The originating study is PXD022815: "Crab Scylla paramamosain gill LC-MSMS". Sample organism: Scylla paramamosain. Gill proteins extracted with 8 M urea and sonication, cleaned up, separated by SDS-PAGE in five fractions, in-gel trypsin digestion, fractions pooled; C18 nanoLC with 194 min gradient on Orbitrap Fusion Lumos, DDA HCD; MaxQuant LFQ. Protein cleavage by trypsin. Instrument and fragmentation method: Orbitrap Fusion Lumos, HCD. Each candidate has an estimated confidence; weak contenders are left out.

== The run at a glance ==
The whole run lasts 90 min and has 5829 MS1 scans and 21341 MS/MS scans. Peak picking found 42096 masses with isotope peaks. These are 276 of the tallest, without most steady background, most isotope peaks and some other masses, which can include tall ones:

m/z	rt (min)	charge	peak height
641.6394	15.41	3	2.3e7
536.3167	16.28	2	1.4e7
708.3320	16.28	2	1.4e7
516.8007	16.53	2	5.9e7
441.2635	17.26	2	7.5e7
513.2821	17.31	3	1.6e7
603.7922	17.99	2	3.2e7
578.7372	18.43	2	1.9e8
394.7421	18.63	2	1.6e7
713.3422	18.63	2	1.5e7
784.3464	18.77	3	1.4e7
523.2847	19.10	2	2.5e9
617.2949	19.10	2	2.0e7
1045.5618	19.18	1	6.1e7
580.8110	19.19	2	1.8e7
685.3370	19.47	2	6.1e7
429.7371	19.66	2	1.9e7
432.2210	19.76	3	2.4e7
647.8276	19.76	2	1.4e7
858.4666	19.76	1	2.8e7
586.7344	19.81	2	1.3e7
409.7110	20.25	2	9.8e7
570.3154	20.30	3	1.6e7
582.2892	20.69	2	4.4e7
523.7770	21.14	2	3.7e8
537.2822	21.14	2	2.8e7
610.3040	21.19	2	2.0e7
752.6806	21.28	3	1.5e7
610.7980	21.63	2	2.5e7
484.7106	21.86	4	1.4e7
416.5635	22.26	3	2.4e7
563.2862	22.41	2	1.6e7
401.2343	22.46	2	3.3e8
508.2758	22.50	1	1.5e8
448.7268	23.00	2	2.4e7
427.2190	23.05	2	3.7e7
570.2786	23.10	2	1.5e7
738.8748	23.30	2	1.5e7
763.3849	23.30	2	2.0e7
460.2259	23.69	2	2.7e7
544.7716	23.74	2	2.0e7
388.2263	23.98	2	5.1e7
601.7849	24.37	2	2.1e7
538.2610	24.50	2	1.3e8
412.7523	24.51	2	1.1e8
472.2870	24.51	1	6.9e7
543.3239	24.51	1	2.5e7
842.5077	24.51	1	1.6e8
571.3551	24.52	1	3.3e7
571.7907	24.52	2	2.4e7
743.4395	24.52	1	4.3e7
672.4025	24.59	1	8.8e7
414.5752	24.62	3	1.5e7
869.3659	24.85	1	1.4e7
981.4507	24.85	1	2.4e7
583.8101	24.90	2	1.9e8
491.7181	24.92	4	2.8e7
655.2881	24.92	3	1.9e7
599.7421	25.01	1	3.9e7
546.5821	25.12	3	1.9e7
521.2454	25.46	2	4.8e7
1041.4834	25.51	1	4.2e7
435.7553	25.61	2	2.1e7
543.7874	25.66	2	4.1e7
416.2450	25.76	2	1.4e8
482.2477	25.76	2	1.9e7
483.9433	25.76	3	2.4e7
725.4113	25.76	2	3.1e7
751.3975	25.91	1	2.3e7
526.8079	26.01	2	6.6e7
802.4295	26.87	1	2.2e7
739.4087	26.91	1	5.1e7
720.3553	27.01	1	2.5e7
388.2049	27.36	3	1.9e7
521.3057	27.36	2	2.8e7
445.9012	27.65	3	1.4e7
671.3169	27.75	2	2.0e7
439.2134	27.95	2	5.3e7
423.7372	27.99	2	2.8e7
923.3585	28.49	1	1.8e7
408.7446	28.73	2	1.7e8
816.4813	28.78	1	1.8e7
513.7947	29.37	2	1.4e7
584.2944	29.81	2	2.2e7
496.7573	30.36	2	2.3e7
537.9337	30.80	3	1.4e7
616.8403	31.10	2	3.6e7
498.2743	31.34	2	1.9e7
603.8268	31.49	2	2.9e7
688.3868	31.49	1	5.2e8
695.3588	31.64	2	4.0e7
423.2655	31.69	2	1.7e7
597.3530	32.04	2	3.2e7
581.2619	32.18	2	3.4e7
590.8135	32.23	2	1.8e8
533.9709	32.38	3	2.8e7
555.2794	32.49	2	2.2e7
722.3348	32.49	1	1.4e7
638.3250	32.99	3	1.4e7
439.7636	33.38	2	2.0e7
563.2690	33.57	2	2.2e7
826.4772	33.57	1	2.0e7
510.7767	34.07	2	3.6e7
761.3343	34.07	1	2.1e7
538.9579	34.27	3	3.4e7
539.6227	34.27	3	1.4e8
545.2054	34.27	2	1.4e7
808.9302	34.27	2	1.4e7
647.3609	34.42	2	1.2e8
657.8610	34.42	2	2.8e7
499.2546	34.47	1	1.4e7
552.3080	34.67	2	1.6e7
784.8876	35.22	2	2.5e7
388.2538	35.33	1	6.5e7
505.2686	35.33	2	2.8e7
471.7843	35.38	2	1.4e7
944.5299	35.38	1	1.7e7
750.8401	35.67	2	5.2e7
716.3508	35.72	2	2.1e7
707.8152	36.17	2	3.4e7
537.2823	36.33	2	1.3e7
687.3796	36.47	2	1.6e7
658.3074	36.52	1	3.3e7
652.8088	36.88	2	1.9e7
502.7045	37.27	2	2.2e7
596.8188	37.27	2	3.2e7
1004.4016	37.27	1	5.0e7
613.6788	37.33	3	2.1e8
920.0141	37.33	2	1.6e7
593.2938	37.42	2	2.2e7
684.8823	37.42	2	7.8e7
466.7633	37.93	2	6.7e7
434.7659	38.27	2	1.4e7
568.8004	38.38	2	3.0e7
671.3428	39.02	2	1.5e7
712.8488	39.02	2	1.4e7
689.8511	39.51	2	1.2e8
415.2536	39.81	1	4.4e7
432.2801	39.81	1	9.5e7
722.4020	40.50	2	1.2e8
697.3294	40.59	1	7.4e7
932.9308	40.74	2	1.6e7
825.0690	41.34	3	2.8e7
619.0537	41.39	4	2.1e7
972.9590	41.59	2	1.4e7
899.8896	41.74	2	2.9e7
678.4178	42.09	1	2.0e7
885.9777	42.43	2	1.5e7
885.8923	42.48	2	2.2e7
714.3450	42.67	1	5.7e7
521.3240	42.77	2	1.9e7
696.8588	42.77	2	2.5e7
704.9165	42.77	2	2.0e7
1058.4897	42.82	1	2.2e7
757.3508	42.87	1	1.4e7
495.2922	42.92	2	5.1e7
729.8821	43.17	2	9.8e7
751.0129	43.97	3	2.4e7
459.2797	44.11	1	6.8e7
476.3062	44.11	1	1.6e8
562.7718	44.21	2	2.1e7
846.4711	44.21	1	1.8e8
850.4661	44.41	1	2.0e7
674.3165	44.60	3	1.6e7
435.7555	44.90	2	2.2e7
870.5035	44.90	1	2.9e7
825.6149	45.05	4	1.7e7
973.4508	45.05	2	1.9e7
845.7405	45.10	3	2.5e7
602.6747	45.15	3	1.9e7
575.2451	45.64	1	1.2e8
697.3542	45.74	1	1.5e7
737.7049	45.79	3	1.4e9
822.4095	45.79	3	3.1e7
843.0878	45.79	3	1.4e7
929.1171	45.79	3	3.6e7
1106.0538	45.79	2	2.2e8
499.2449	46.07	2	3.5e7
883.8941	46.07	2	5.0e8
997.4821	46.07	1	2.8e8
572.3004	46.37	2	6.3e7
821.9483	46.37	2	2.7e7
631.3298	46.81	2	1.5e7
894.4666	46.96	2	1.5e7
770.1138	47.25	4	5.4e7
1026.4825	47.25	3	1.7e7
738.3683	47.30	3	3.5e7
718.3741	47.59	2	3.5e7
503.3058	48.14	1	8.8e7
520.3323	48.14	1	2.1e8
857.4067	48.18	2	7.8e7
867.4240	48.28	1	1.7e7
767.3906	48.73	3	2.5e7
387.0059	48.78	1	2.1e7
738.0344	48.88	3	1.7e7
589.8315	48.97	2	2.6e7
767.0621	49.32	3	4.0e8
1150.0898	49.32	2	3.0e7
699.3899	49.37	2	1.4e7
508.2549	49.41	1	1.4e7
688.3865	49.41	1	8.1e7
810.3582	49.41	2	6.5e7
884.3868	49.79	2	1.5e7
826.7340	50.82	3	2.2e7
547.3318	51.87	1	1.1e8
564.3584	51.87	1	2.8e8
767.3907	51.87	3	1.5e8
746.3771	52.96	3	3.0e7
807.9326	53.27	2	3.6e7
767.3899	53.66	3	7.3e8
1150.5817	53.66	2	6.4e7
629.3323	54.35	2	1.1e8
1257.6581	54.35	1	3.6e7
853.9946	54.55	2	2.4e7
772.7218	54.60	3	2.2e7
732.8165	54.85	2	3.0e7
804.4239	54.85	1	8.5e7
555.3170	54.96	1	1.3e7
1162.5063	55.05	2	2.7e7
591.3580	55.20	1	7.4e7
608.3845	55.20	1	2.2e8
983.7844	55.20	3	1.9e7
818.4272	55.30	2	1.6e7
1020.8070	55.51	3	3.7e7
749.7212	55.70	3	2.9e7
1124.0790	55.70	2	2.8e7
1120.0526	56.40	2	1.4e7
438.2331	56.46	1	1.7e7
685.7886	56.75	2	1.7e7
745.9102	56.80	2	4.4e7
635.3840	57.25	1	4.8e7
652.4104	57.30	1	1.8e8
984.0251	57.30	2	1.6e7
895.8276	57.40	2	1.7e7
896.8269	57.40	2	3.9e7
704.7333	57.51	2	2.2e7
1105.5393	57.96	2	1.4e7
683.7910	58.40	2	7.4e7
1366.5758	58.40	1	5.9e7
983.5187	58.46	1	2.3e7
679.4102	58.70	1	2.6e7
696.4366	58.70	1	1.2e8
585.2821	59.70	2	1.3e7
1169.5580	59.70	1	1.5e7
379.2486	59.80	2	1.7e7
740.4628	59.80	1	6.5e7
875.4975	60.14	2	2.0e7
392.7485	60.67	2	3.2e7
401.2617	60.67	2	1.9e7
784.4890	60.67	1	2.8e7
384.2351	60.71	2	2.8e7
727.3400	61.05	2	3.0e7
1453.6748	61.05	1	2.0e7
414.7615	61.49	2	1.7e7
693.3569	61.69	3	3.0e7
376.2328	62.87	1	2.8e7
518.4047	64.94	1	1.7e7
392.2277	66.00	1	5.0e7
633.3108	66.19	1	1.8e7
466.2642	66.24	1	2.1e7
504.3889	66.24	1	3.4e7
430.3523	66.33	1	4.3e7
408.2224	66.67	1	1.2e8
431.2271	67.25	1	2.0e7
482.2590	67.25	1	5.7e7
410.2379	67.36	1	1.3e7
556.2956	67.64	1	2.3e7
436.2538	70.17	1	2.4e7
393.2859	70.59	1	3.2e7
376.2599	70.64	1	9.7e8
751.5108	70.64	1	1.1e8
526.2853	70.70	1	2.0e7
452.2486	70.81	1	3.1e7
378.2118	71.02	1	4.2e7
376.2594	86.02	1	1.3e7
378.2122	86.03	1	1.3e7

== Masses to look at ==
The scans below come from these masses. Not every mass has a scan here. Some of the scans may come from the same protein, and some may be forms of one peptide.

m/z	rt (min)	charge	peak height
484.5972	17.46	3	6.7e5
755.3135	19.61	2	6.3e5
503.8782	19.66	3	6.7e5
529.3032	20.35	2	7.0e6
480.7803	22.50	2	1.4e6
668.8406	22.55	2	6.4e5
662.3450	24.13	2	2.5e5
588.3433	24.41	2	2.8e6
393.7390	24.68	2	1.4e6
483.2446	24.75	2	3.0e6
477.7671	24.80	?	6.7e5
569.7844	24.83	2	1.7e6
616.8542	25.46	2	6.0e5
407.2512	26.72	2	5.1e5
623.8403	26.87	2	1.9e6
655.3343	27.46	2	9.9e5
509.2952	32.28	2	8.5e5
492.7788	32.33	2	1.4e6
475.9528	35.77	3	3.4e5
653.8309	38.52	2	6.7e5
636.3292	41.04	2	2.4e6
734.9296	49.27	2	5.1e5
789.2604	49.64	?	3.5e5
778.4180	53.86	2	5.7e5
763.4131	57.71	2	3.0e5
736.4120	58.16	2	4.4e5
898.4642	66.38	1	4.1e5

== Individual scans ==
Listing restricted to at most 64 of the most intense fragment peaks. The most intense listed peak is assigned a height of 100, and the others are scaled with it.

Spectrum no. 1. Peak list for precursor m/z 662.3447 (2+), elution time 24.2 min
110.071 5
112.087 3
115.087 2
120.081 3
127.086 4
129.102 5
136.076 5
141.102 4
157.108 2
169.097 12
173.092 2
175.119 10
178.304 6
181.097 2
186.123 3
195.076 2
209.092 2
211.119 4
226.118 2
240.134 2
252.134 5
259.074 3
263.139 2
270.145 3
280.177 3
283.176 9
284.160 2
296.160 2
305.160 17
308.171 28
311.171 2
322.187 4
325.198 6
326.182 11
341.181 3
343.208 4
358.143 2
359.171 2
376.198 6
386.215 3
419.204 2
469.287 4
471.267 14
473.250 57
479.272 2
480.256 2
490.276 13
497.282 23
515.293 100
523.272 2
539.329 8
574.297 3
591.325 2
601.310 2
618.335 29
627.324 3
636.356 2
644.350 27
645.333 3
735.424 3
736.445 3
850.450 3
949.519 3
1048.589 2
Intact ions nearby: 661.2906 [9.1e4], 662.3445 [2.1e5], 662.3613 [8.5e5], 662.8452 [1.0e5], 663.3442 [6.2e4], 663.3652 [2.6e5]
Assigned peaks:
- y1, 175.119
- y3, 386.215
- y4, 523.272
- y5, 636.356
- y6, 735.424
- y7, 850.450
- y8, 949.519
- y9, 1048.589
- y1-H2O, 157.108
- b2-NH3, 259.074
- b3-CH4SO, 311.171
- b3-NH3, 358.143
- Imm-H, 110.071
- Imm-R-NH3, 112.087
Putative IDs: {"QM[+15.9949]VVDVLHPNR": "90%"}
From: 40S ribosomal protein S24 (O3P69_011392, A0AAW0T5H8)

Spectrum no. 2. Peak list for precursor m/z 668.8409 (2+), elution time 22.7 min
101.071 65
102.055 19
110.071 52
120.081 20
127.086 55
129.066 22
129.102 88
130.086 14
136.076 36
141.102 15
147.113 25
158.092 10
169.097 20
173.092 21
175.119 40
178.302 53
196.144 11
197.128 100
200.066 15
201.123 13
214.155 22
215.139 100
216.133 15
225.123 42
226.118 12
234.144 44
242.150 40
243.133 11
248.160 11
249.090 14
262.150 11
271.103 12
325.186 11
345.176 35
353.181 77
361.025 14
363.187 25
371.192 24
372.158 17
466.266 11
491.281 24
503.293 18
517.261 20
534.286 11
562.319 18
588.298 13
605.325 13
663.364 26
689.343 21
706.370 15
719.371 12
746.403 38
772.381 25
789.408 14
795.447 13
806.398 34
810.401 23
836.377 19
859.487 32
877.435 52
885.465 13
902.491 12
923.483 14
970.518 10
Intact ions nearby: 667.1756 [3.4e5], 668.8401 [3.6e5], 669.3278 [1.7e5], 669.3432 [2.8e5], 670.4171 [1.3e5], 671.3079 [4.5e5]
Assigned peaks:
- y1, 147.113
- y2, 234.144
- y3, 363.187
- y4, 534.286
- y5, 605.325
- y6, 706.370
- b2, 243.133
- b3, 371.192
- y1-H2O, 129.102
- y1-NH3, 130.086
- y2-H2O, 216.133
- y3-H2O, 345.176
- y4-NH3, 517.261
- y5-NH3, 588.298
- y6-NH3, 689.343
- y7-CH4SO, 789.408
- y7-NH3, 836.377
- y8-CH4SO, 902.491
- b2-H2O, 225.123
- b3-H2O, 353.181
- b4-H2O, 466.266
- a1, 102.055
- a2, 215.139
- Imm-Q, 101.071
Putative IDs: {"ELQIM[+15.9949]TAK[+43.0058]ESK": "90%"}
From: Large ribosomal subunit protein uL29 (O3P69_015337, A0AAW0T3U7)

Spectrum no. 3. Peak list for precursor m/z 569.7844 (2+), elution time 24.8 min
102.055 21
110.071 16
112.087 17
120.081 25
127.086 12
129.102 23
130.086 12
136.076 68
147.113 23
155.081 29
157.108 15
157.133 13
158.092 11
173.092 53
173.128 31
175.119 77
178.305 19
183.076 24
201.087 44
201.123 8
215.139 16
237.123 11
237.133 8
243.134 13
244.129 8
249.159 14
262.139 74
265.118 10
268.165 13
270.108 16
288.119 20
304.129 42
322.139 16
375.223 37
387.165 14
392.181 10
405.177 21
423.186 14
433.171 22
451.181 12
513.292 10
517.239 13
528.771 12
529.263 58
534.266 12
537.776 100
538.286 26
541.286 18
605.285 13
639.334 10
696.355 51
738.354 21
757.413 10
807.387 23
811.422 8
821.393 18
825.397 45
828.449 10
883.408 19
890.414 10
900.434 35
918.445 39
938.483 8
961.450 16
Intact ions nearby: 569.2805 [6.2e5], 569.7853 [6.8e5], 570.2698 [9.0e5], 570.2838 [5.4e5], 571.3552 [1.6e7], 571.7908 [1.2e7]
Assigned peaks:
- y1, 147.113
- y2, 262.139
- y3, 375.223
- y4, 538.286
- y5, 639.334
- y6, 696.355
- y7, 825.397
- y8, 938.483
- b2, 201.087
- y1-H2O, 129.102
- y1-NH3, 130.086
- y2-H2O, 244.129
- y7-H2O, 807.387
- b2-H2O, 183.076
- a1, 102.055
- a2, 173.092
- int(EGT-H2O), 270.108
- int(EGT), 288.119
- int(GTY-H2O), 304.129
- int(GTY), 322.139
- int(YID), 392.181
- int(EGTY), 451.181
- Imm-Y, 136.076
Putative IDs: {"EAIEGTYIDK": "99%"}
From: Small ribosomal subunit protein uS17 (O3P69_018302, A0AAW0TJK5)

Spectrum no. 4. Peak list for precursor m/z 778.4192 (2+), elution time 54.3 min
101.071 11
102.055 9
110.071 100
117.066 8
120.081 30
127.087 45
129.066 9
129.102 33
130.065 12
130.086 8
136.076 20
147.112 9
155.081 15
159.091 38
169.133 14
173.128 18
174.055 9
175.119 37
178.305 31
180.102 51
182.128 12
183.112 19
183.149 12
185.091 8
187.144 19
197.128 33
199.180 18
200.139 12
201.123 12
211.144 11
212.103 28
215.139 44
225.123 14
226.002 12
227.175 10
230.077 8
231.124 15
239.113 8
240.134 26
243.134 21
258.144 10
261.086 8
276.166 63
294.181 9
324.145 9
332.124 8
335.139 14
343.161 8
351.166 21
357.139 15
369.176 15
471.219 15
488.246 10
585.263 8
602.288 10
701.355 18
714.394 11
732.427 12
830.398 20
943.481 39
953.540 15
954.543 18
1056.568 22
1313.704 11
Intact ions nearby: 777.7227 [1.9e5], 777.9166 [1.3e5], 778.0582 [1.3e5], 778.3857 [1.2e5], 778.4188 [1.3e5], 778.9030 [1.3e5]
Assigned peaks:
- y1, 175.119
- y2, 276.166
- y4, 488.246
- y5, 602.288
- y6, 701.355
- y7, 830.398
- y8, 943.481
- y9, 1056.568
- y12, 1313.704
- b2, 243.134
- b9, 954.543
- y4-NH3, 471.219
- y5-NH3, 585.263
- b2-H2O, 225.123
- b4-H2O, 369.176
- a1, 102.055
- a2, 215.139
- int(IGS-H2O), 240.134
- int(IGS), 258.144
- int(EVN), 343.161
Putative IDs: {"EIGSLILEVNPDTR": "99%"}
From: 18 kDa Sin3-associated polypeptide (O3P69_020473, A0AAW0TLW4)

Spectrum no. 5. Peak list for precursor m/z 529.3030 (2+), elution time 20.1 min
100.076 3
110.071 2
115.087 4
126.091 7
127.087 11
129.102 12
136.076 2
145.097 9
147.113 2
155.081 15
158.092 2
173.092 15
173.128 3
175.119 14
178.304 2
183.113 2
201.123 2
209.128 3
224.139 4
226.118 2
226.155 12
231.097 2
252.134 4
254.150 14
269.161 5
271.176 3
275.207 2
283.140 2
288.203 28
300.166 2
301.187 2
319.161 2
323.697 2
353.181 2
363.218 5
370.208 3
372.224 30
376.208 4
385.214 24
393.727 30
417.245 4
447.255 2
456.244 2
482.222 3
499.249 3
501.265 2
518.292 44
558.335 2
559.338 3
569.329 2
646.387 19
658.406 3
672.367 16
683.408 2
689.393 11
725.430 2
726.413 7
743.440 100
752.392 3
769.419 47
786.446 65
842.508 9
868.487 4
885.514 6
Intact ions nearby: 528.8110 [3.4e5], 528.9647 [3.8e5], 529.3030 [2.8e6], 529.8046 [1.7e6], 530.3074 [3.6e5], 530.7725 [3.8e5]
Assigned peaks:
- y1, 175.119
- y2, 288.203
- y3, 417.245
- y4, 518.292
- y5, 689.393
- y6, 786.446
- y6++, 393.727
- y7, 885.514
- b2, 173.092
- y1-NH3, 158.092
- y2-NH3, 271.176
- y4-NH3, 501.265
- y5-NH3, 672.367
- y6-NH3, 769.419
- y6-NH3++, 385.214
- y7-NH3, 868.487
- b2-H2O, 155.081
- b3-H2O, 254.150
- b7-H2O, 752.392
- a2, 145.097
- int(TV-CO), 173.128
- int(TV-H2O), 183.113
- int(TV), 201.123
- int(TE), 231.097
- int(PK[+43.0058]), 269.161
- int(PK[+43.0058]T), 370.208
- int(PK[+43.0058]TE), 499.249
Putative IDs: {"ATVPK[+43.0058]TEIR": "85%"}
From: 40S ribosomal protein S24 (O3P69_011392, A0AAW0T5H8)

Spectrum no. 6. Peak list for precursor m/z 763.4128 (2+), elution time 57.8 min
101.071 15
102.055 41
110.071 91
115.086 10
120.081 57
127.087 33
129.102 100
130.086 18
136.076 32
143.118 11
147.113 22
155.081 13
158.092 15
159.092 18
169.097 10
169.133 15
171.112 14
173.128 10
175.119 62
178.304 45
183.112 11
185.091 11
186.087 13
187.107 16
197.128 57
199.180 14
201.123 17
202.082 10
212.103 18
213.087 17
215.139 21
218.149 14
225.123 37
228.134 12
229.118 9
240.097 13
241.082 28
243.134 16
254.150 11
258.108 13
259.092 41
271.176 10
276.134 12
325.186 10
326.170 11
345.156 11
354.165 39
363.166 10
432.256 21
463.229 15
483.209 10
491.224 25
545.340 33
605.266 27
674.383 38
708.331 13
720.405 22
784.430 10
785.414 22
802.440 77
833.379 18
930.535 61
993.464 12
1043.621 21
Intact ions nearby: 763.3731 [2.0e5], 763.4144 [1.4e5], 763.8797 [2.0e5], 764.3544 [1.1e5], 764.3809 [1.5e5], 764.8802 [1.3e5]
Assigned peaks:
- y1, 175.119
- y4, 432.256
- y5, 545.340
- y6, 674.383
- y7, 802.440
- y8, 930.535
- y9, 1043.621
- b2, 225.123
- b3, 354.165
- b4, 483.209
- y1-NH3, 158.092
- y2-NH3, 271.176
- y7-H2O, 784.430
- y7-NH3, 785.414
- a2, 197.128
- a3, 326.170
- Imm-Q, 101.071
- Imm-E, 102.055
Putative IDs: {"[-17.0265]-QLEELKQELSGLR": "99%"}
From: Large ribosomal subunit protein uL29 (O3P69_015337, A0AAW0T3U7)

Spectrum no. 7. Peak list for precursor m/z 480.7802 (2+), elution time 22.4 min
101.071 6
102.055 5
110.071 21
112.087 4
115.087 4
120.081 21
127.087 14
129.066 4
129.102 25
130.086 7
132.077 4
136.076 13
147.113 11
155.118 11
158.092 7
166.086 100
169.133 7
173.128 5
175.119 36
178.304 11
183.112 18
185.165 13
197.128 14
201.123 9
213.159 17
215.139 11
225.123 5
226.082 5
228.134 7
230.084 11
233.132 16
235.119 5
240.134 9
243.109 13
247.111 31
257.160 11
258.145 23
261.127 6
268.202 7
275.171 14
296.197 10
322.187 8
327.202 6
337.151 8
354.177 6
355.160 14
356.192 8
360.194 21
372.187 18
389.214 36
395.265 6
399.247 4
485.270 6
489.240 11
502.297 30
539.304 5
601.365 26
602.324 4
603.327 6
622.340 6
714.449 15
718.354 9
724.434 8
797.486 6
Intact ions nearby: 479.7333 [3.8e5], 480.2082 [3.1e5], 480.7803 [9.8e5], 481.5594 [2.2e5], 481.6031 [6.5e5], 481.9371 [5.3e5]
Assigned peaks:
- y1, 147.113
- y2, 275.171
- y3, 389.214
- y4, 502.297
- y5, 601.365
- y6, 714.449
- b2, 247.111
- b3, 360.194
- y1-H2O, 129.102
- y1-NH3, 130.086
- y2-H2O, 257.160
- y2-NH3, 258.145
- y3-NH3, 372.187
- y4-NH3, 485.270
- y7-CH4SO, 797.486
- b2-CH4SO, 183.112
- b3-CH4SO, 296.197
- b4-CH4SO, 395.265
- int(VIN), 327.202
- int(INQ), 356.192
- Imm-Q, 101.071
Putative IDs: {"VM[+15.9949]IVINQK": "98%"}
From: Large ribosomal subunit protein uL29 (O3P69_015337, A0AAW0T3U7)

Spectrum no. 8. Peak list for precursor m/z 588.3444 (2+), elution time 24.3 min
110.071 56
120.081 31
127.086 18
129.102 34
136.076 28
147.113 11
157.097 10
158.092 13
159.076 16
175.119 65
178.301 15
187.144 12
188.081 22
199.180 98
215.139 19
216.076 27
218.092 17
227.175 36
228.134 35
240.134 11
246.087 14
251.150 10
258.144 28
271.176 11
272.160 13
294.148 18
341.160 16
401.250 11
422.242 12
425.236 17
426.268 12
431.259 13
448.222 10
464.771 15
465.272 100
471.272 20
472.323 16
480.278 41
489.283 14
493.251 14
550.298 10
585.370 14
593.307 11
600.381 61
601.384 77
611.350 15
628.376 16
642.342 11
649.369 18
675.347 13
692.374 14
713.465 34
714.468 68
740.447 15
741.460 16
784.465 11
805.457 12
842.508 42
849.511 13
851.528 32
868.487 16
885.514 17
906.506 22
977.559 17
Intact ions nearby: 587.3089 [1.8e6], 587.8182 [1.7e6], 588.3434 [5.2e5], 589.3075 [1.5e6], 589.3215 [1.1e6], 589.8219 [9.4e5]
Assigned peaks: -
Putative IDs: no peptide assigned

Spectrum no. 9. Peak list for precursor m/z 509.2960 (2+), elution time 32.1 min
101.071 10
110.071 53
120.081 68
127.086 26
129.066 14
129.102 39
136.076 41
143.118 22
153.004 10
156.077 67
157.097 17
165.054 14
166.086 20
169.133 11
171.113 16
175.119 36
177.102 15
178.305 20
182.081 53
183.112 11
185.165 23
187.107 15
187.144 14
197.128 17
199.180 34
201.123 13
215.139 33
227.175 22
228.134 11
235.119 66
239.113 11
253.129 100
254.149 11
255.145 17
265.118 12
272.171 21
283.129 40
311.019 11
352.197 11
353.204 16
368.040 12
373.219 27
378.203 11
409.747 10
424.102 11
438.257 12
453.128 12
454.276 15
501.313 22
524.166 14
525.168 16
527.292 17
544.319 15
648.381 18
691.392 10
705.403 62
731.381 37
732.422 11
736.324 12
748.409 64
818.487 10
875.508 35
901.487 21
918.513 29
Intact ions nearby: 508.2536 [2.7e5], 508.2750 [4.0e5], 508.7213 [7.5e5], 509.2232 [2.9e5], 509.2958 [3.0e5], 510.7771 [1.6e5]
Assigned peaks: -
Putative IDs: unknown

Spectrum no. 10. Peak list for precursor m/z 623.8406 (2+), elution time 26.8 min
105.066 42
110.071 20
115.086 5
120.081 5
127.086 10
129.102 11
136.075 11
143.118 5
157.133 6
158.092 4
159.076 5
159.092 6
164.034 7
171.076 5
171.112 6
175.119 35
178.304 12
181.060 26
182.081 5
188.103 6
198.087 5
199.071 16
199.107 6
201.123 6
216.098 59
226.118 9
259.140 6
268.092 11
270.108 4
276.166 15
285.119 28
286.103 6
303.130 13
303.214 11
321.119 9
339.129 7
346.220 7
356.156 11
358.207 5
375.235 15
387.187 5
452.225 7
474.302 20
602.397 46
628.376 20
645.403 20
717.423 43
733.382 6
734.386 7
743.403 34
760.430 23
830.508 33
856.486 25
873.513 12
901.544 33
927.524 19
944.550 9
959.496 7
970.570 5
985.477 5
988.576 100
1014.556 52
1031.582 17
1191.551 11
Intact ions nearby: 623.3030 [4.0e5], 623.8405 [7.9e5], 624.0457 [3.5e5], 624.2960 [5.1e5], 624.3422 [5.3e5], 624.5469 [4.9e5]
Assigned peaks:
- y1, 175.119
- y2, 276.166
- y3, 375.235
- y4, 474.302
- y5, 645.403
- y6, 760.430
- y7, 873.513
- y8, 944.550
- y9, 1031.582
- b2, 216.098
- b3, 303.130
- y1-NH3, 158.092
- y2-NH3, 259.140
- y3-NH3, 358.207
- y5-NH3, 628.376
- y6-NH3, 743.403
- y7-NH3, 856.486
- y8-NH3, 927.524
- y9-NH3, 1014.556
- b2-H2O, 198.087
- b2-NH3, 199.071
- b3-H2O, 285.119
- b3-NH3, 286.103
- b4-H2O, 356.156
- a2, 188.103
- int(SA), 159.076
- int(VT), 201.123
- int(SAID), 387.187
Putative IDs: {"SQSAIDK[+43.0058]VVTR": "90%"}
From: Large ribosomal subunit protein eL31 (O3P69_004599, A0AAW0UCP5)

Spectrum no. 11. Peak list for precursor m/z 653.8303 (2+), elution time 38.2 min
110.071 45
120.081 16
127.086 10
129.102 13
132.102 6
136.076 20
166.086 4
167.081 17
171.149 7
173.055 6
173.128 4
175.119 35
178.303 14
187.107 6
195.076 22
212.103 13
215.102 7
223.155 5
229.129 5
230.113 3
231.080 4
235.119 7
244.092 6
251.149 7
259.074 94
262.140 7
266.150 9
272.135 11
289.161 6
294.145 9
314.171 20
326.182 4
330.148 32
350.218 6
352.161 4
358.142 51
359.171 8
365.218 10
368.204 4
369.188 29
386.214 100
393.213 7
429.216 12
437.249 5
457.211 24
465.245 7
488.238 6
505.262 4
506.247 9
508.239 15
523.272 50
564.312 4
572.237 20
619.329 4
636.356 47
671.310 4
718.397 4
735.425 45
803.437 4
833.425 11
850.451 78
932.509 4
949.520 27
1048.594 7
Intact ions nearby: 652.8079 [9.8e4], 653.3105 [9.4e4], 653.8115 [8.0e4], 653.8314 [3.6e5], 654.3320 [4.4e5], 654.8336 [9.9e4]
Against scan 1, this peptide measures about 17.03 Da lighter. The peaks in common include that scan's y1, y3, y4, y5, y6, y7, y8 and y9.
Assigned peaks:
- y1, 175.119
- y2, 289.161
- y3, 386.214
- y4, 523.272
- y5, 636.356
- y6, 735.425
- y7, 850.451
- y8, 949.520
- y9, 1048.594
- b2, 259.074
- b3, 358.142
- b4, 457.211
- b5, 572.237
- b6, 671.310
- y2-NH3, 272.135
- y3-H2O, 368.204
- y3-NH3, 369.188
- y4-H2O, 505.262
- y4-NH3, 506.247
- y5-NH3, 619.329
- y6-NH3, 718.397
- y7-NH3, 833.425
- b2-CH4SO, 195.076
- b3-CH4SO, 294.145
- b4-CH4SO, 393.213
- b5-CH4SO, 508.239
- a2, 231.080
- a3, 330.148
- a4, 429.216
- int(VD-CO), 187.107
- int(PN), 212.103
- int(VD), 215.102
- int(LH-CO), 223.155
- int(HP), 235.119
- int(LH), 251.149
- int(VVD), 314.171
- int(VLH), 350.218
- int(DVLH), 465.245
- Imm-H, 110.071
Putative IDs: {"[-17.0265]-QM[+15.9949]VVDVLHPNR": "99%"}
From: 40S ribosomal protein S24 (O3P69_011392, A0AAW0T5H8)

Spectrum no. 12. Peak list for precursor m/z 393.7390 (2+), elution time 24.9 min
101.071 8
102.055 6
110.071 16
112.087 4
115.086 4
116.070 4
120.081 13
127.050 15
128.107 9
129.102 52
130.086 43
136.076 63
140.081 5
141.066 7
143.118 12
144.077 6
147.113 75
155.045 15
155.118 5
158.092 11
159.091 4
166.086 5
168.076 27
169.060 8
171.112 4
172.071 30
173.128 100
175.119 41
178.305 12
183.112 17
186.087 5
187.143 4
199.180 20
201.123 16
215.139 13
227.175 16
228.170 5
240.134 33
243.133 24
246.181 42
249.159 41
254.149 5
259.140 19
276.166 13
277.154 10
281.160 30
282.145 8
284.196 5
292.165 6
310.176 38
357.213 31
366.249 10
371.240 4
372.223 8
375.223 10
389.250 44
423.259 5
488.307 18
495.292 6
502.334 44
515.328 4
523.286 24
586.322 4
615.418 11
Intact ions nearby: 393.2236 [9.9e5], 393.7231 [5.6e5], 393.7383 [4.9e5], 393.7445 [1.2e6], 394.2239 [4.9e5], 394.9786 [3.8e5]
Assigned peaks:
- y1, 147.113
- y2, 246.181
- y3, 375.223
- y4, 488.307
- b2, 186.087
- y1-H2O, 129.102
- y1-NH3, 130.086
- y2-H2O, 228.170
- y3-H2O, 357.213
- b2-H2O, 168.076
- b2-NH3, 169.060
- b3-H2O, 281.160
- b3-NH3, 282.145
- b5-H2O, 523.286
- a1, 101.071
- a2, 158.092
- int(GLL), 284.196
- Imm-E, 102.055
Putative IDs: {"QGLLEVK": "99%"}
From: 40S ribosomal protein S24 (O3P69_011392, A0AAW0T5H8)

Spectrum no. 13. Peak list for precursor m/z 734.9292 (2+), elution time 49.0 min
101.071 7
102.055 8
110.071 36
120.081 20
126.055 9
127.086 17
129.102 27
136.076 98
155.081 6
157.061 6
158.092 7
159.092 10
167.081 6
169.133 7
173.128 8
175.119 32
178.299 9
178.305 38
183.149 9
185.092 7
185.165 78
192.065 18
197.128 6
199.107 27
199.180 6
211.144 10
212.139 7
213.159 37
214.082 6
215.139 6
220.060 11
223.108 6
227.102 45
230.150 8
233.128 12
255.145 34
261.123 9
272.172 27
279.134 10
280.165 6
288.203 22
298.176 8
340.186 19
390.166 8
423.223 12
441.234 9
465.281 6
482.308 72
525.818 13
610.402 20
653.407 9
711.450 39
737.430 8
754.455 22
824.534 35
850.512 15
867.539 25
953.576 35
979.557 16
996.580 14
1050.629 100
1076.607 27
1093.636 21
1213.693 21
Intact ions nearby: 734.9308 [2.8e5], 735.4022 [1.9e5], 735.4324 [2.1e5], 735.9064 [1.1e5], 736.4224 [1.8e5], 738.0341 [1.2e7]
Assigned peaks:
- y1, 175.119
- y2, 272.172
- y4, 482.308
- y5, 653.407
- y6, 754.455
- y7, 867.539
- y8, 996.580
- y9, 1093.636
- b2, 213.159
- y1-NH3, 158.092
- y2-NH3, 255.145
- y4-NH3, 465.281
- y6-NH3, 737.430
- y7-NH3, 850.512
- y8-NH3, 979.557
- y9-NH3, 1076.607
- a2, 185.165
- int(PI-CO), 183.149
- int(LT-H2O), 197.128
- int(PE-CO), 199.107
- int(PI), 211.144
- int(LT), 215.139
- int(PE), 227.102
- int(YP-CO), 233.128
- int(YP), 261.123
- int(PEL), 340.186
- int(YPE), 390.166
- int(PELT), 441.234
- Imm-E, 102.055
- Imm-Y, 136.076
Putative IDs: {"LVYPELTK[+43.0058]PIPR": "85%"}
From: 18 kDa Sin3-associated polypeptide (O3P69_020473, A0AAW0TLW4)

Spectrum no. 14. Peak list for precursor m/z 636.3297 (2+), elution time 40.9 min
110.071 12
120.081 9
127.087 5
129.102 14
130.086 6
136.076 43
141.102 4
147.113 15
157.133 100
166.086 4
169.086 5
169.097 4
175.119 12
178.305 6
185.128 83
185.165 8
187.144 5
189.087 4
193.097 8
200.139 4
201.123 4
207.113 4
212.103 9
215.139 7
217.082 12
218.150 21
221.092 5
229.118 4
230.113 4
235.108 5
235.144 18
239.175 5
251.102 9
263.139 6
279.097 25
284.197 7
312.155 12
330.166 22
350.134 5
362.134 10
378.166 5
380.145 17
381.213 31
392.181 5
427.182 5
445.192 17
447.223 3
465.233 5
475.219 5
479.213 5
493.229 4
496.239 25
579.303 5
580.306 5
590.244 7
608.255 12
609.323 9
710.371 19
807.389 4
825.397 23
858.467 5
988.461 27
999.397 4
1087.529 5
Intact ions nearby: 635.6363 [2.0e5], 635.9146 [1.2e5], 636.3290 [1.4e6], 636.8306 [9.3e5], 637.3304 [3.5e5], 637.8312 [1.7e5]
Assigned peaks:
- y1, 147.113
- y2, 218.150
- y3, 381.213
- y4, 496.239
- y5, 609.323
- y6, 710.371
- y7, 825.397
- y8, 988.461
- y9, 1087.529
- b2, 185.128
- b3, 284.197
- y1-H2O, 129.102
- y1-NH3, 130.086
- y2-H2O, 200.139
- y2-NH3, 201.123
- y4-NH3, 479.213
- y7-H2O, 807.389
- a2, 157.133
- int(TL-CO), 187.144
- int(DT-CO), 189.087
- int(YA-CO), 207.113
- int(TL), 215.139
- int(DT), 217.082
- int(LD), 229.118
- int(YA), 235.108
- int(VY-CO), 235.144
- int(YD-CO), 251.102
- int(VY), 263.139
- int(YD), 279.097
- int(DTL-H2O), 312.155
- int(DTL), 330.166
- int(DYA), 350.134
- int(YDT-H2O), 362.134
- int(VYD), 378.166
- int(YDT), 380.145
- int(LDY), 392.181
- int(DTLD), 445.192
- int(YDTL), 493.229
- Imm-Y, 136.076
Putative IDs: {"ALVYDTLDYAK": "99%"}
From: 40S ribosomal protein S24 (O3P69_011392, A0AAW0T5H8)

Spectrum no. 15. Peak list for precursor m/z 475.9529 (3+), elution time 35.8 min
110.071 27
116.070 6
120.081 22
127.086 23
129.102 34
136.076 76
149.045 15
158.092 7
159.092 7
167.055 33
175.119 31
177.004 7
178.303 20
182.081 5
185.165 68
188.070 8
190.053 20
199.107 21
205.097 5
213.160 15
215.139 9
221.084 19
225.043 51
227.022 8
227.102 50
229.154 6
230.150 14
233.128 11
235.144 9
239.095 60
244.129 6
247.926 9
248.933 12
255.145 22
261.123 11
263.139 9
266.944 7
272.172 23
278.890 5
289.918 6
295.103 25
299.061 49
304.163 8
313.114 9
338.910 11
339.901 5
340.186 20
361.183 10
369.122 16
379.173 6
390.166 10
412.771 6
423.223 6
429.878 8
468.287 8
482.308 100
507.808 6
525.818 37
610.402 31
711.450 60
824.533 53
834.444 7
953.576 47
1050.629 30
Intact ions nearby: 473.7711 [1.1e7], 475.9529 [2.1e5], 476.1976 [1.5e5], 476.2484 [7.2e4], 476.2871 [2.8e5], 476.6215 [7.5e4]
Against scan 13, the neutral mass is about 43.01 Da lighter. The peaks in common include that scan's b2, y1, y2 and y4. Shifted by that mass: scan 13's y5 to 610.402, y6 to 711.450, y7 to 824.533, y8 to 953.576, y9 to 1050.629.
Assigned peaks:
- y1, 175.119
- y2, 272.172
- y4, 482.308
- y5, 610.402
- y6, 711.450
- y7, 824.533
- y7++, 412.771
- y8, 953.576
- y9, 1050.629
- y9++, 525.818
- b2, 213.160
- y1-NH3, 158.092
- y2-NH3, 255.145
- y8-H2O++, 468.287
- a2, 185.165
- int(PE-CO), 199.107
- int(LT), 215.139
- int(PE), 227.102
- int(TK), 230.150
- int(YP-CO), 233.128
- int(VY-CO), 235.144
- int(YP), 261.123
- int(VY), 263.139
- int(PEL), 340.186
- int(YPE), 390.166
- Imm-Y, 136.076
Putative IDs: {"LVYPELTKPIPR": "99%"}
From: 18 kDa Sin3-associated polypeptide (O3P69_020473, A0AAW0TLW4)

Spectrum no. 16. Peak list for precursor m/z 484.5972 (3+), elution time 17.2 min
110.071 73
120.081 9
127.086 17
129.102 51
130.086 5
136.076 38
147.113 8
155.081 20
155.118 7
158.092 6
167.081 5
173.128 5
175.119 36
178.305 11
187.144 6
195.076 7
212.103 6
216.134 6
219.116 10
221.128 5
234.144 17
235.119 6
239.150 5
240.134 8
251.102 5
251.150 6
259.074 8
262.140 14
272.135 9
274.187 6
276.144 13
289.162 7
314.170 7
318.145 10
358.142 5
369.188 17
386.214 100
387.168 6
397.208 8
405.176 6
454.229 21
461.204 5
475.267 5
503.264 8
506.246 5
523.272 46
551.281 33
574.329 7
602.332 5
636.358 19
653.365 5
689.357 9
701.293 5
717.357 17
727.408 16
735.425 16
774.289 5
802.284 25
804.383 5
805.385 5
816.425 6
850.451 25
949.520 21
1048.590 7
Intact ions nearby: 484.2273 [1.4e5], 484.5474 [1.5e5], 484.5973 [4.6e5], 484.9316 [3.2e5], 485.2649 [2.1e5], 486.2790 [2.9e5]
Compared with scan 1, this peptide measures about 128.09 Da heavier. Recurring here: scan 1's y1, y3, y4, y5, y6, y7, y8 and y9.
Assigned peaks:
- y1, 175.119
- y2, 289.162
- y3, 386.214
- y4, 523.272
- y4++, 262.140
- y5, 636.358
- y6, 735.425
- y7, 850.451
- y8, 949.520
- y8++, 475.267
- y9, 1048.590
- b4, 503.264
- b5, 602.332
- b6, 717.357
- b7, 816.425
- y1-NH3, 158.092
- y2-NH3, 272.135
- y3-NH3, 369.188
- y4-NH3, 506.246
- b2-H2O, 239.150
- b2-NH3, 240.134
- b2-H2O++, 120.081
- b3-NH3, 387.168
- b6-CH4SO, 653.365
- int(PN), 212.103
- int(HP), 235.119
- int(LH), 251.150
- int(VVD), 314.170
- int(M[+15.9949]VVD), 461.204
- Imm-H, 110.071
Putative IDs: {"KQM[+15.9949]VVDVLHPNR": "99%"}
From: 40S ribosomal protein S24 (O3P69_011392, A0AAW0T5H8)

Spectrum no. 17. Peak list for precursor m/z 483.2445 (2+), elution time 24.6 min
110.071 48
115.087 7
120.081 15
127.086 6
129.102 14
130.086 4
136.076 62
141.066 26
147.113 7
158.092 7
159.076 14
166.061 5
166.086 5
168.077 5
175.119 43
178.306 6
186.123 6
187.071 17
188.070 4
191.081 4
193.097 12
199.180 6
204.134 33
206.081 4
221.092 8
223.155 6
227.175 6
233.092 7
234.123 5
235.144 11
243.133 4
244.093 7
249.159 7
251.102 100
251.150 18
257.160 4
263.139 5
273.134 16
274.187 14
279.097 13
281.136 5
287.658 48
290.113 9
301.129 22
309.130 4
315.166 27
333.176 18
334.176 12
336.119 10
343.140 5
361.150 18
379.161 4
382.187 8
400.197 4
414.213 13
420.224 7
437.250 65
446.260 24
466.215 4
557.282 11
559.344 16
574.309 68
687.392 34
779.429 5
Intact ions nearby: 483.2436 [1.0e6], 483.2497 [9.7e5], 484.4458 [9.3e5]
Assigned peaks:
- y1, 175.119
- y2, 274.187
- y3, 437.250
- y4, 574.309
- y4++, 287.658
- y5, 687.392
- b2, 279.097
- y1-NH3, 158.092
- y2-NH3, 257.160
- y3-NH3, 420.224
- y4-NH3, 557.282
- a2, 251.102
- int(LH-CO), 223.155
- int(YV-CO), 235.144
- int(LH), 251.150
- int(YV), 263.139
- int(HY-CO), 273.134
- int(HY), 301.129
- int(HYV), 400.197
- int(YLH), 414.213
- Imm-H, 110.071
- Imm-Y, 136.076
Putative IDs: {"DYLHYVR": "98%"}
From: Small ribosomal subunit protein uS17 (O3P69_018302, A0AAW0TJK5)

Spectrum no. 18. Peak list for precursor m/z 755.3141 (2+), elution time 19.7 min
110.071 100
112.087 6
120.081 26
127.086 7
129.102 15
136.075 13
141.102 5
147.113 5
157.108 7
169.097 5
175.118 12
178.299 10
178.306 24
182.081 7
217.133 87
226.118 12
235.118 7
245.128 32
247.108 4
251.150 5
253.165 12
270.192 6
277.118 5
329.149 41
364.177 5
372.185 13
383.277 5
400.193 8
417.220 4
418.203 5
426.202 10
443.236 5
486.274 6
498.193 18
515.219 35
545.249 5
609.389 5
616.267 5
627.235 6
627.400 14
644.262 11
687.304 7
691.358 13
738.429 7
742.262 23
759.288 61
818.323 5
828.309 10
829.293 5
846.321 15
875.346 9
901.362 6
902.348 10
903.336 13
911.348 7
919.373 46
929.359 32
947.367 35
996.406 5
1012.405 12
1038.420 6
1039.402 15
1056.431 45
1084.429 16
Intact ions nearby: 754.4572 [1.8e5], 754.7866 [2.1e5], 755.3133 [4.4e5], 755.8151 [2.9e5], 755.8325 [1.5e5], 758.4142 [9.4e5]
Assigned peaks:
- y1, 182.081
- y2, 329.149
- y3, 426.202
- b3, 400.193
- b4, 515.219
- b5, 644.262
- b6, 759.288
- b7, 846.321
- b8, 947.367
- b9, 1084.429
- y4-H2O, 545.249
- b4-NH3, 498.193
- b5-NH3, 627.235
- b6-NH3, 742.262
- b7-H2O, 828.309
- b7-NH3, 829.293
- b8-H2O, 929.359
- a5, 616.267
- a7, 818.323
- a8, 919.373
- a9, 1056.431
- int(PF-CO), 217.133
- int(HP), 235.118
- int(PF), 245.128
- Imm-H, 110.071
- Imm-R-NH3, 112.087
- Imm-F, 120.081
- Imm-Y, 136.075
Putative IDs: {"RNEDEDSTHPFY": "99%"}
From: Large ribosomal subunit protein eL31 (O3P69_004599, A0AAW0UCP5)

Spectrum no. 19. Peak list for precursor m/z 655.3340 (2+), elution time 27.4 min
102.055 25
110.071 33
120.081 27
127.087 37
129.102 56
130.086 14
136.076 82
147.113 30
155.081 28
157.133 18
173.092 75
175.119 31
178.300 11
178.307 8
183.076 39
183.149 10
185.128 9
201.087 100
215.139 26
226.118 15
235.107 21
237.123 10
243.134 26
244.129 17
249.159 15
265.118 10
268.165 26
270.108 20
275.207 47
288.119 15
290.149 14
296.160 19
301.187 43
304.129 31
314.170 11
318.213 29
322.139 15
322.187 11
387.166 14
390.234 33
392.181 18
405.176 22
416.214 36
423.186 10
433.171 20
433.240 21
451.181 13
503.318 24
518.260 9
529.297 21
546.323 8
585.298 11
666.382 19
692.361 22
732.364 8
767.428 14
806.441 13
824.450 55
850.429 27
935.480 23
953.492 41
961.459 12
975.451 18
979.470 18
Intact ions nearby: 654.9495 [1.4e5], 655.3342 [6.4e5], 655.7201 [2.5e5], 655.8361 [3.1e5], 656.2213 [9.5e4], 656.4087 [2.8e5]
Assigned peaks: -
Putative IDs: not identified

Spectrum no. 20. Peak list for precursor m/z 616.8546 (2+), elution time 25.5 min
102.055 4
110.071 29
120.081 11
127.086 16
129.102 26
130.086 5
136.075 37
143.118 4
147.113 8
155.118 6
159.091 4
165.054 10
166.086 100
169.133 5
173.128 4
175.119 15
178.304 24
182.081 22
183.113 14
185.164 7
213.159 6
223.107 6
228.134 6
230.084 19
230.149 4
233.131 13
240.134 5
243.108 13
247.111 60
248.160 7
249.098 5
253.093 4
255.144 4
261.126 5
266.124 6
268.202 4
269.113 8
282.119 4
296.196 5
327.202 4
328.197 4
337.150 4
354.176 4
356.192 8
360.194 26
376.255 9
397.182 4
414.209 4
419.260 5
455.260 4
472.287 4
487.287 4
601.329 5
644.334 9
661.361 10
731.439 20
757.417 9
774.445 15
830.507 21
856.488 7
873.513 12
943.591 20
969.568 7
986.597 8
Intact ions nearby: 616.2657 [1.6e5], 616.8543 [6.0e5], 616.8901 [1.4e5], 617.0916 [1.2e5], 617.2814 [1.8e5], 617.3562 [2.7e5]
Against scan 7, this peptide measures about 272.15 Da heavier. Recurring here: that scan's b2, b3 and y1. Moved by the same mass: scan 7's y3 to 661.361 (y5 here), y4 to 774.445 (y6 here), y5 to 873.513 (y7 here), y6 to 986.597 (y8 here).
Assigned peaks:
- y1, 147.113
- y2, 248.160
- y3, 419.260
- y5, 661.361
- y6, 774.445
- y7, 873.513
- y8, 986.597
- b2, 247.111
- b3, 360.194
- y1-H2O, 129.102
- y1-NH3, 130.086
- y2-H2O, 230.149
- y5-NH3, 644.334
- y6-NH3, 757.417
- y7-NH3, 856.488
- y8-NH3, 969.568
- b2-CH4SO, 183.113
- b3-CH4SO, 296.196
- int(VIN), 327.202
- int(INQ), 356.192
- int(NQK[+43.0058]), 414.209
- int(VINQ), 455.260
Putative IDs: {"VM[+15.9949]IVINQK[+43.0058]TK": "70%"}
From: Large ribosomal subunit protein uL29 (O3P69_015337, A0AAW0T3U7), if the peptide is right

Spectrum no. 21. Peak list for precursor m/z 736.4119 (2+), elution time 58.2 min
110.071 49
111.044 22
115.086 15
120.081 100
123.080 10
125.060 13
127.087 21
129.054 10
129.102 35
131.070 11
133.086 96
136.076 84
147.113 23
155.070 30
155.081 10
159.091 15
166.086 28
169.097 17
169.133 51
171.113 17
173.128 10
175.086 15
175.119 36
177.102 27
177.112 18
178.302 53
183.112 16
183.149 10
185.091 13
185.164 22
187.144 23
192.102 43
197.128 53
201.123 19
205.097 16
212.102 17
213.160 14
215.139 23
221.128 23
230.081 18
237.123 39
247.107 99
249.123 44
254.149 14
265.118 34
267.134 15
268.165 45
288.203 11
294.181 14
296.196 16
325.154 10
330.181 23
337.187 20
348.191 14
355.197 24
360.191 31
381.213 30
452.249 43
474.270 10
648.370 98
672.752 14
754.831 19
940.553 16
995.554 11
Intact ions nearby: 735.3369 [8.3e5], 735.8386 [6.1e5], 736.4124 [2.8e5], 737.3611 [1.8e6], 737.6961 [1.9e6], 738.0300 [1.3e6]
Assigned peaks:
- y1, 147.113
- y2, 294.181
- y3, 381.213
- y4, 452.249
- y6, 648.370
- y9, 995.554
- b2, 265.118
- y1-H2O, 129.102
- b2-H2O, 247.107
- b3-H2O, 360.191
- a2, 237.123
- int(PVA), 268.165
- int(VPV), 296.196
- int(VTF-H2O), 330.181
- int(VTF), 348.191
- int(PVAS), 355.197
- Imm-F, 120.081
- Imm-Y, 136.076
Putative IDs: {"YTLVTFVPVASFK": "99%"}
From: Large ribosomal subunit protein eL31 (O3P69_004599, A0AAW0UCP5)

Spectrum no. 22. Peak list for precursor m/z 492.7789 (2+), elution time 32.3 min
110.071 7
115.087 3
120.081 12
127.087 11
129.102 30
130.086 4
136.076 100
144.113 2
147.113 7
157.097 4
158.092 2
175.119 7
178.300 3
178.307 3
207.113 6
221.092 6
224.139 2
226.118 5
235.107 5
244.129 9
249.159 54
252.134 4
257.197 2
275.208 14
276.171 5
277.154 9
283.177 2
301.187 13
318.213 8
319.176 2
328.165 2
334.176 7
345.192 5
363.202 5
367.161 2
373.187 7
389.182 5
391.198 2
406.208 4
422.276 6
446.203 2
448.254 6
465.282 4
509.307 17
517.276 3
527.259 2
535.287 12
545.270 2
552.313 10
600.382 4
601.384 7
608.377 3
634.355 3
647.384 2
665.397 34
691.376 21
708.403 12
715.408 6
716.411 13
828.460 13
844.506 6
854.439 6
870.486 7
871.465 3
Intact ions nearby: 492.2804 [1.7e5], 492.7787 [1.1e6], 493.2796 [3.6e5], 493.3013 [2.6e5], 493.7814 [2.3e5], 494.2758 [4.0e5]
Assigned peaks:
- y1, 147.113
- y2, 275.208
- y3, 422.276
- y4, 509.307
- y5, 608.377
- y6, 665.397
- y7, 828.460
- b1, 157.097
- y1-NH3, 130.086
- y2-H2O, 257.197
- y6-H2O, 647.384
- b5-H2O, 545.270
- a1, 129.102
- int(SF-CO), 207.113
- int(YG), 221.092
- int(GVS-H2O), 226.118
- int(SF), 235.107
- int(GVS), 244.129
- int(FK), 276.171
- int(VSF), 334.176
- int(SFK-H2O), 345.192
- int(SFK), 363.202
- int(GVSF), 391.198
- Imm-F, 120.081
- Imm-Y, 136.076
Putative IDs: {"[+43.0058]-LYGVSFKK": "65%", "LYGVSFK[+43.0058]K": "15%"}
Localization is not certain.
From: Large ribosomal subunit protein eL31 (O3P69_004599, A0AAW0UCP5), if the peptide is right

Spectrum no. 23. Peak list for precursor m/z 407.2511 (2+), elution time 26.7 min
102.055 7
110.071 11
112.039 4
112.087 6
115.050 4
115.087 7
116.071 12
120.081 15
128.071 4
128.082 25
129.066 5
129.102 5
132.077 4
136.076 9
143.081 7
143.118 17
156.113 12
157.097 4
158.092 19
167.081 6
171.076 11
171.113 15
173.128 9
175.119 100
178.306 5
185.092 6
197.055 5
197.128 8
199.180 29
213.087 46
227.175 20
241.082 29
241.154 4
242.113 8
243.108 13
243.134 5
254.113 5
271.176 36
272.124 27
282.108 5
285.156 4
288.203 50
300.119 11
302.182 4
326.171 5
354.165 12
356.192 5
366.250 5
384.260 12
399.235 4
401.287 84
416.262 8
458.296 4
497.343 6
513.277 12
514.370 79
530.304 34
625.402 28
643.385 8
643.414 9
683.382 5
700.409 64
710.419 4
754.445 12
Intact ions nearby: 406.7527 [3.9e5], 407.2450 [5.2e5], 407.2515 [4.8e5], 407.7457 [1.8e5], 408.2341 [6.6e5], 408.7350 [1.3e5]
Assigned peaks:
- y1, 175.119
- y2, 288.203
- y3, 416.262
- y4, 530.304
- y5, 643.385
- y6, 700.409
- b2, 171.113
- y1-NH3, 158.092
- y2-NH3, 271.176
- y3-NH3, 399.235
- y4-NH3, 513.277
- y6-NH3, 683.382
- a2, 143.118
- int(GLN), 285.156
- int(LNQ), 356.192
- Imm-R-NH3, 112.087
Putative IDs: {"LGLNQLR": "98%"}
From: a variant or close relative of ADP-ribosylation factor (O3P69_019088, A0AAW0SHI3)

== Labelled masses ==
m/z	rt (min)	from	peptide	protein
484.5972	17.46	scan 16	KQM[+15.9949]VVDVLHPNR	40S ribosomal protein S24 (A0AAW0T5H8)
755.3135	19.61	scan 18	RNEDEDSTHPFY	Large ribosomal subunit protein eL31 (A0AAW0UCP5)
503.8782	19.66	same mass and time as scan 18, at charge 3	RNEDEDSTHPFY	Large ribosomal subunit protein eL31 (A0AAW0UCP5)
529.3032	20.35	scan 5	ATVPK[+43.0058]TEIR	40S ribosomal protein S24 (A0AAW0T5H8)
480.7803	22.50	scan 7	VM[+15.9949]IVINQK	Large ribosomal subunit protein uL29 (A0AAW0T3U7)
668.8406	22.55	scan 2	ELQIM[+15.9949]TAK[+43.0058]ESK	Large ribosomal subunit protein uL29 (A0AAW0T3U7)
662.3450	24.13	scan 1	QM[+15.9949]VVDVLHPNR	40S ribosomal protein S24 (A0AAW0T5H8)
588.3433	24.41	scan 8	unknown	-
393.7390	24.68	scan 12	QGLLEVK	40S ribosomal protein S24 (A0AAW0T5H8)
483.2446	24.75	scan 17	DYLHYVR	Small ribosomal subunit protein uS17 (A0AAW0TJK5)
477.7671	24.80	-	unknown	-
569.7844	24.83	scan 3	EAIEGTYIDK	Small ribosomal subunit protein uS17 (A0AAW0TJK5)
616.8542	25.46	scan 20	VM[+15.9949]IVINQK[+43.0058]TK (uncertain)	Large ribosomal subunit protein uL29 (A0AAW0T3U7), if the peptide is right
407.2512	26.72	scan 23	LGLNQLR	a variant or close relative of ADP-ribosylation factor (A0AAW0SHI3)
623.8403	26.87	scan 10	SQSAIDK[+43.0058]VVTR	Large ribosomal subunit protein eL31 (A0AAW0UCP5)
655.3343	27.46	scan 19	unknown	-
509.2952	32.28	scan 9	unknown	-
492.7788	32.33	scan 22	[+43.0058]-LYGVSFKK (uncertain)	Large ribosomal subunit protein eL31 (A0AAW0UCP5), if the peptide is right
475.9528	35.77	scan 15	LVYPELTKPIPR	18 kDa Sin3-associated polypeptide (A0AAW0TLW4)
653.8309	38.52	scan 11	[-17.0265]-QM[+15.9949]VVDVLHPNR	40S ribosomal protein S24 (A0AAW0T5H8)
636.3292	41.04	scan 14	ALVYDTLDYAK	40S ribosomal protein S24 (A0AAW0T5H8)
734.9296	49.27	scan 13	LVYPELTK[+43.0058]PIPR	18 kDa Sin3-associated polypeptide (A0AAW0TLW4)
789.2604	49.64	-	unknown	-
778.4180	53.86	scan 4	EIGSLILEVNPDTR	18 kDa Sin3-associated polypeptide (A0AAW0TLW4)
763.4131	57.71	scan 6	[-17.0265]-QLEELKQELSGLR	Large ribosomal subunit protein uL29 (A0AAW0T3U7)
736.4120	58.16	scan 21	YTLVTFVPVASFK	Large ribosomal subunit protein eL31 (A0AAW0UCP5)
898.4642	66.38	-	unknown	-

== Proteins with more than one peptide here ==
- Scans 1, 5, 11, 12, 14 and 16: 5 peptides of 40S ribosomal protein S24 (O3P69_011392, A0AAW0T5H8). These scans cover residues 25-45, 77-87 and 98-104 of its 176 residues.
- Scans 2, 6 and 7: 3 peptides of Large ribosomal subunit protein uL29 (O3P69_015337, A0AAW0T3U7). These scans cover residues 24-36, 61-68 and 103-113 of its 127 residues. Scan 20 may belong here too.
- Scans 3 and 17: 2 peptides of Small ribosomal subunit protein uS17 (O3P69_018302, A0AAW0TJK5). These scans cover residues 44-53 and 86-92 of its 153 residues.
- Scans 4, 13 and 15: 2 peptides of 18 kDa Sin3-associated polypeptide (O3P69_020473, A0AAW0TLW4). These scans cover residues 67-80 and 90-101 of its 152 residues.
- Scans 10, 18 and 21: 3 peptides of Large ribosomal subunit protein eL31 (O3P69_004599, A0AAW0UCP5). These scans cover residues 10-20 and 89-112 of its 125 residues. Scan 22 may belong here too.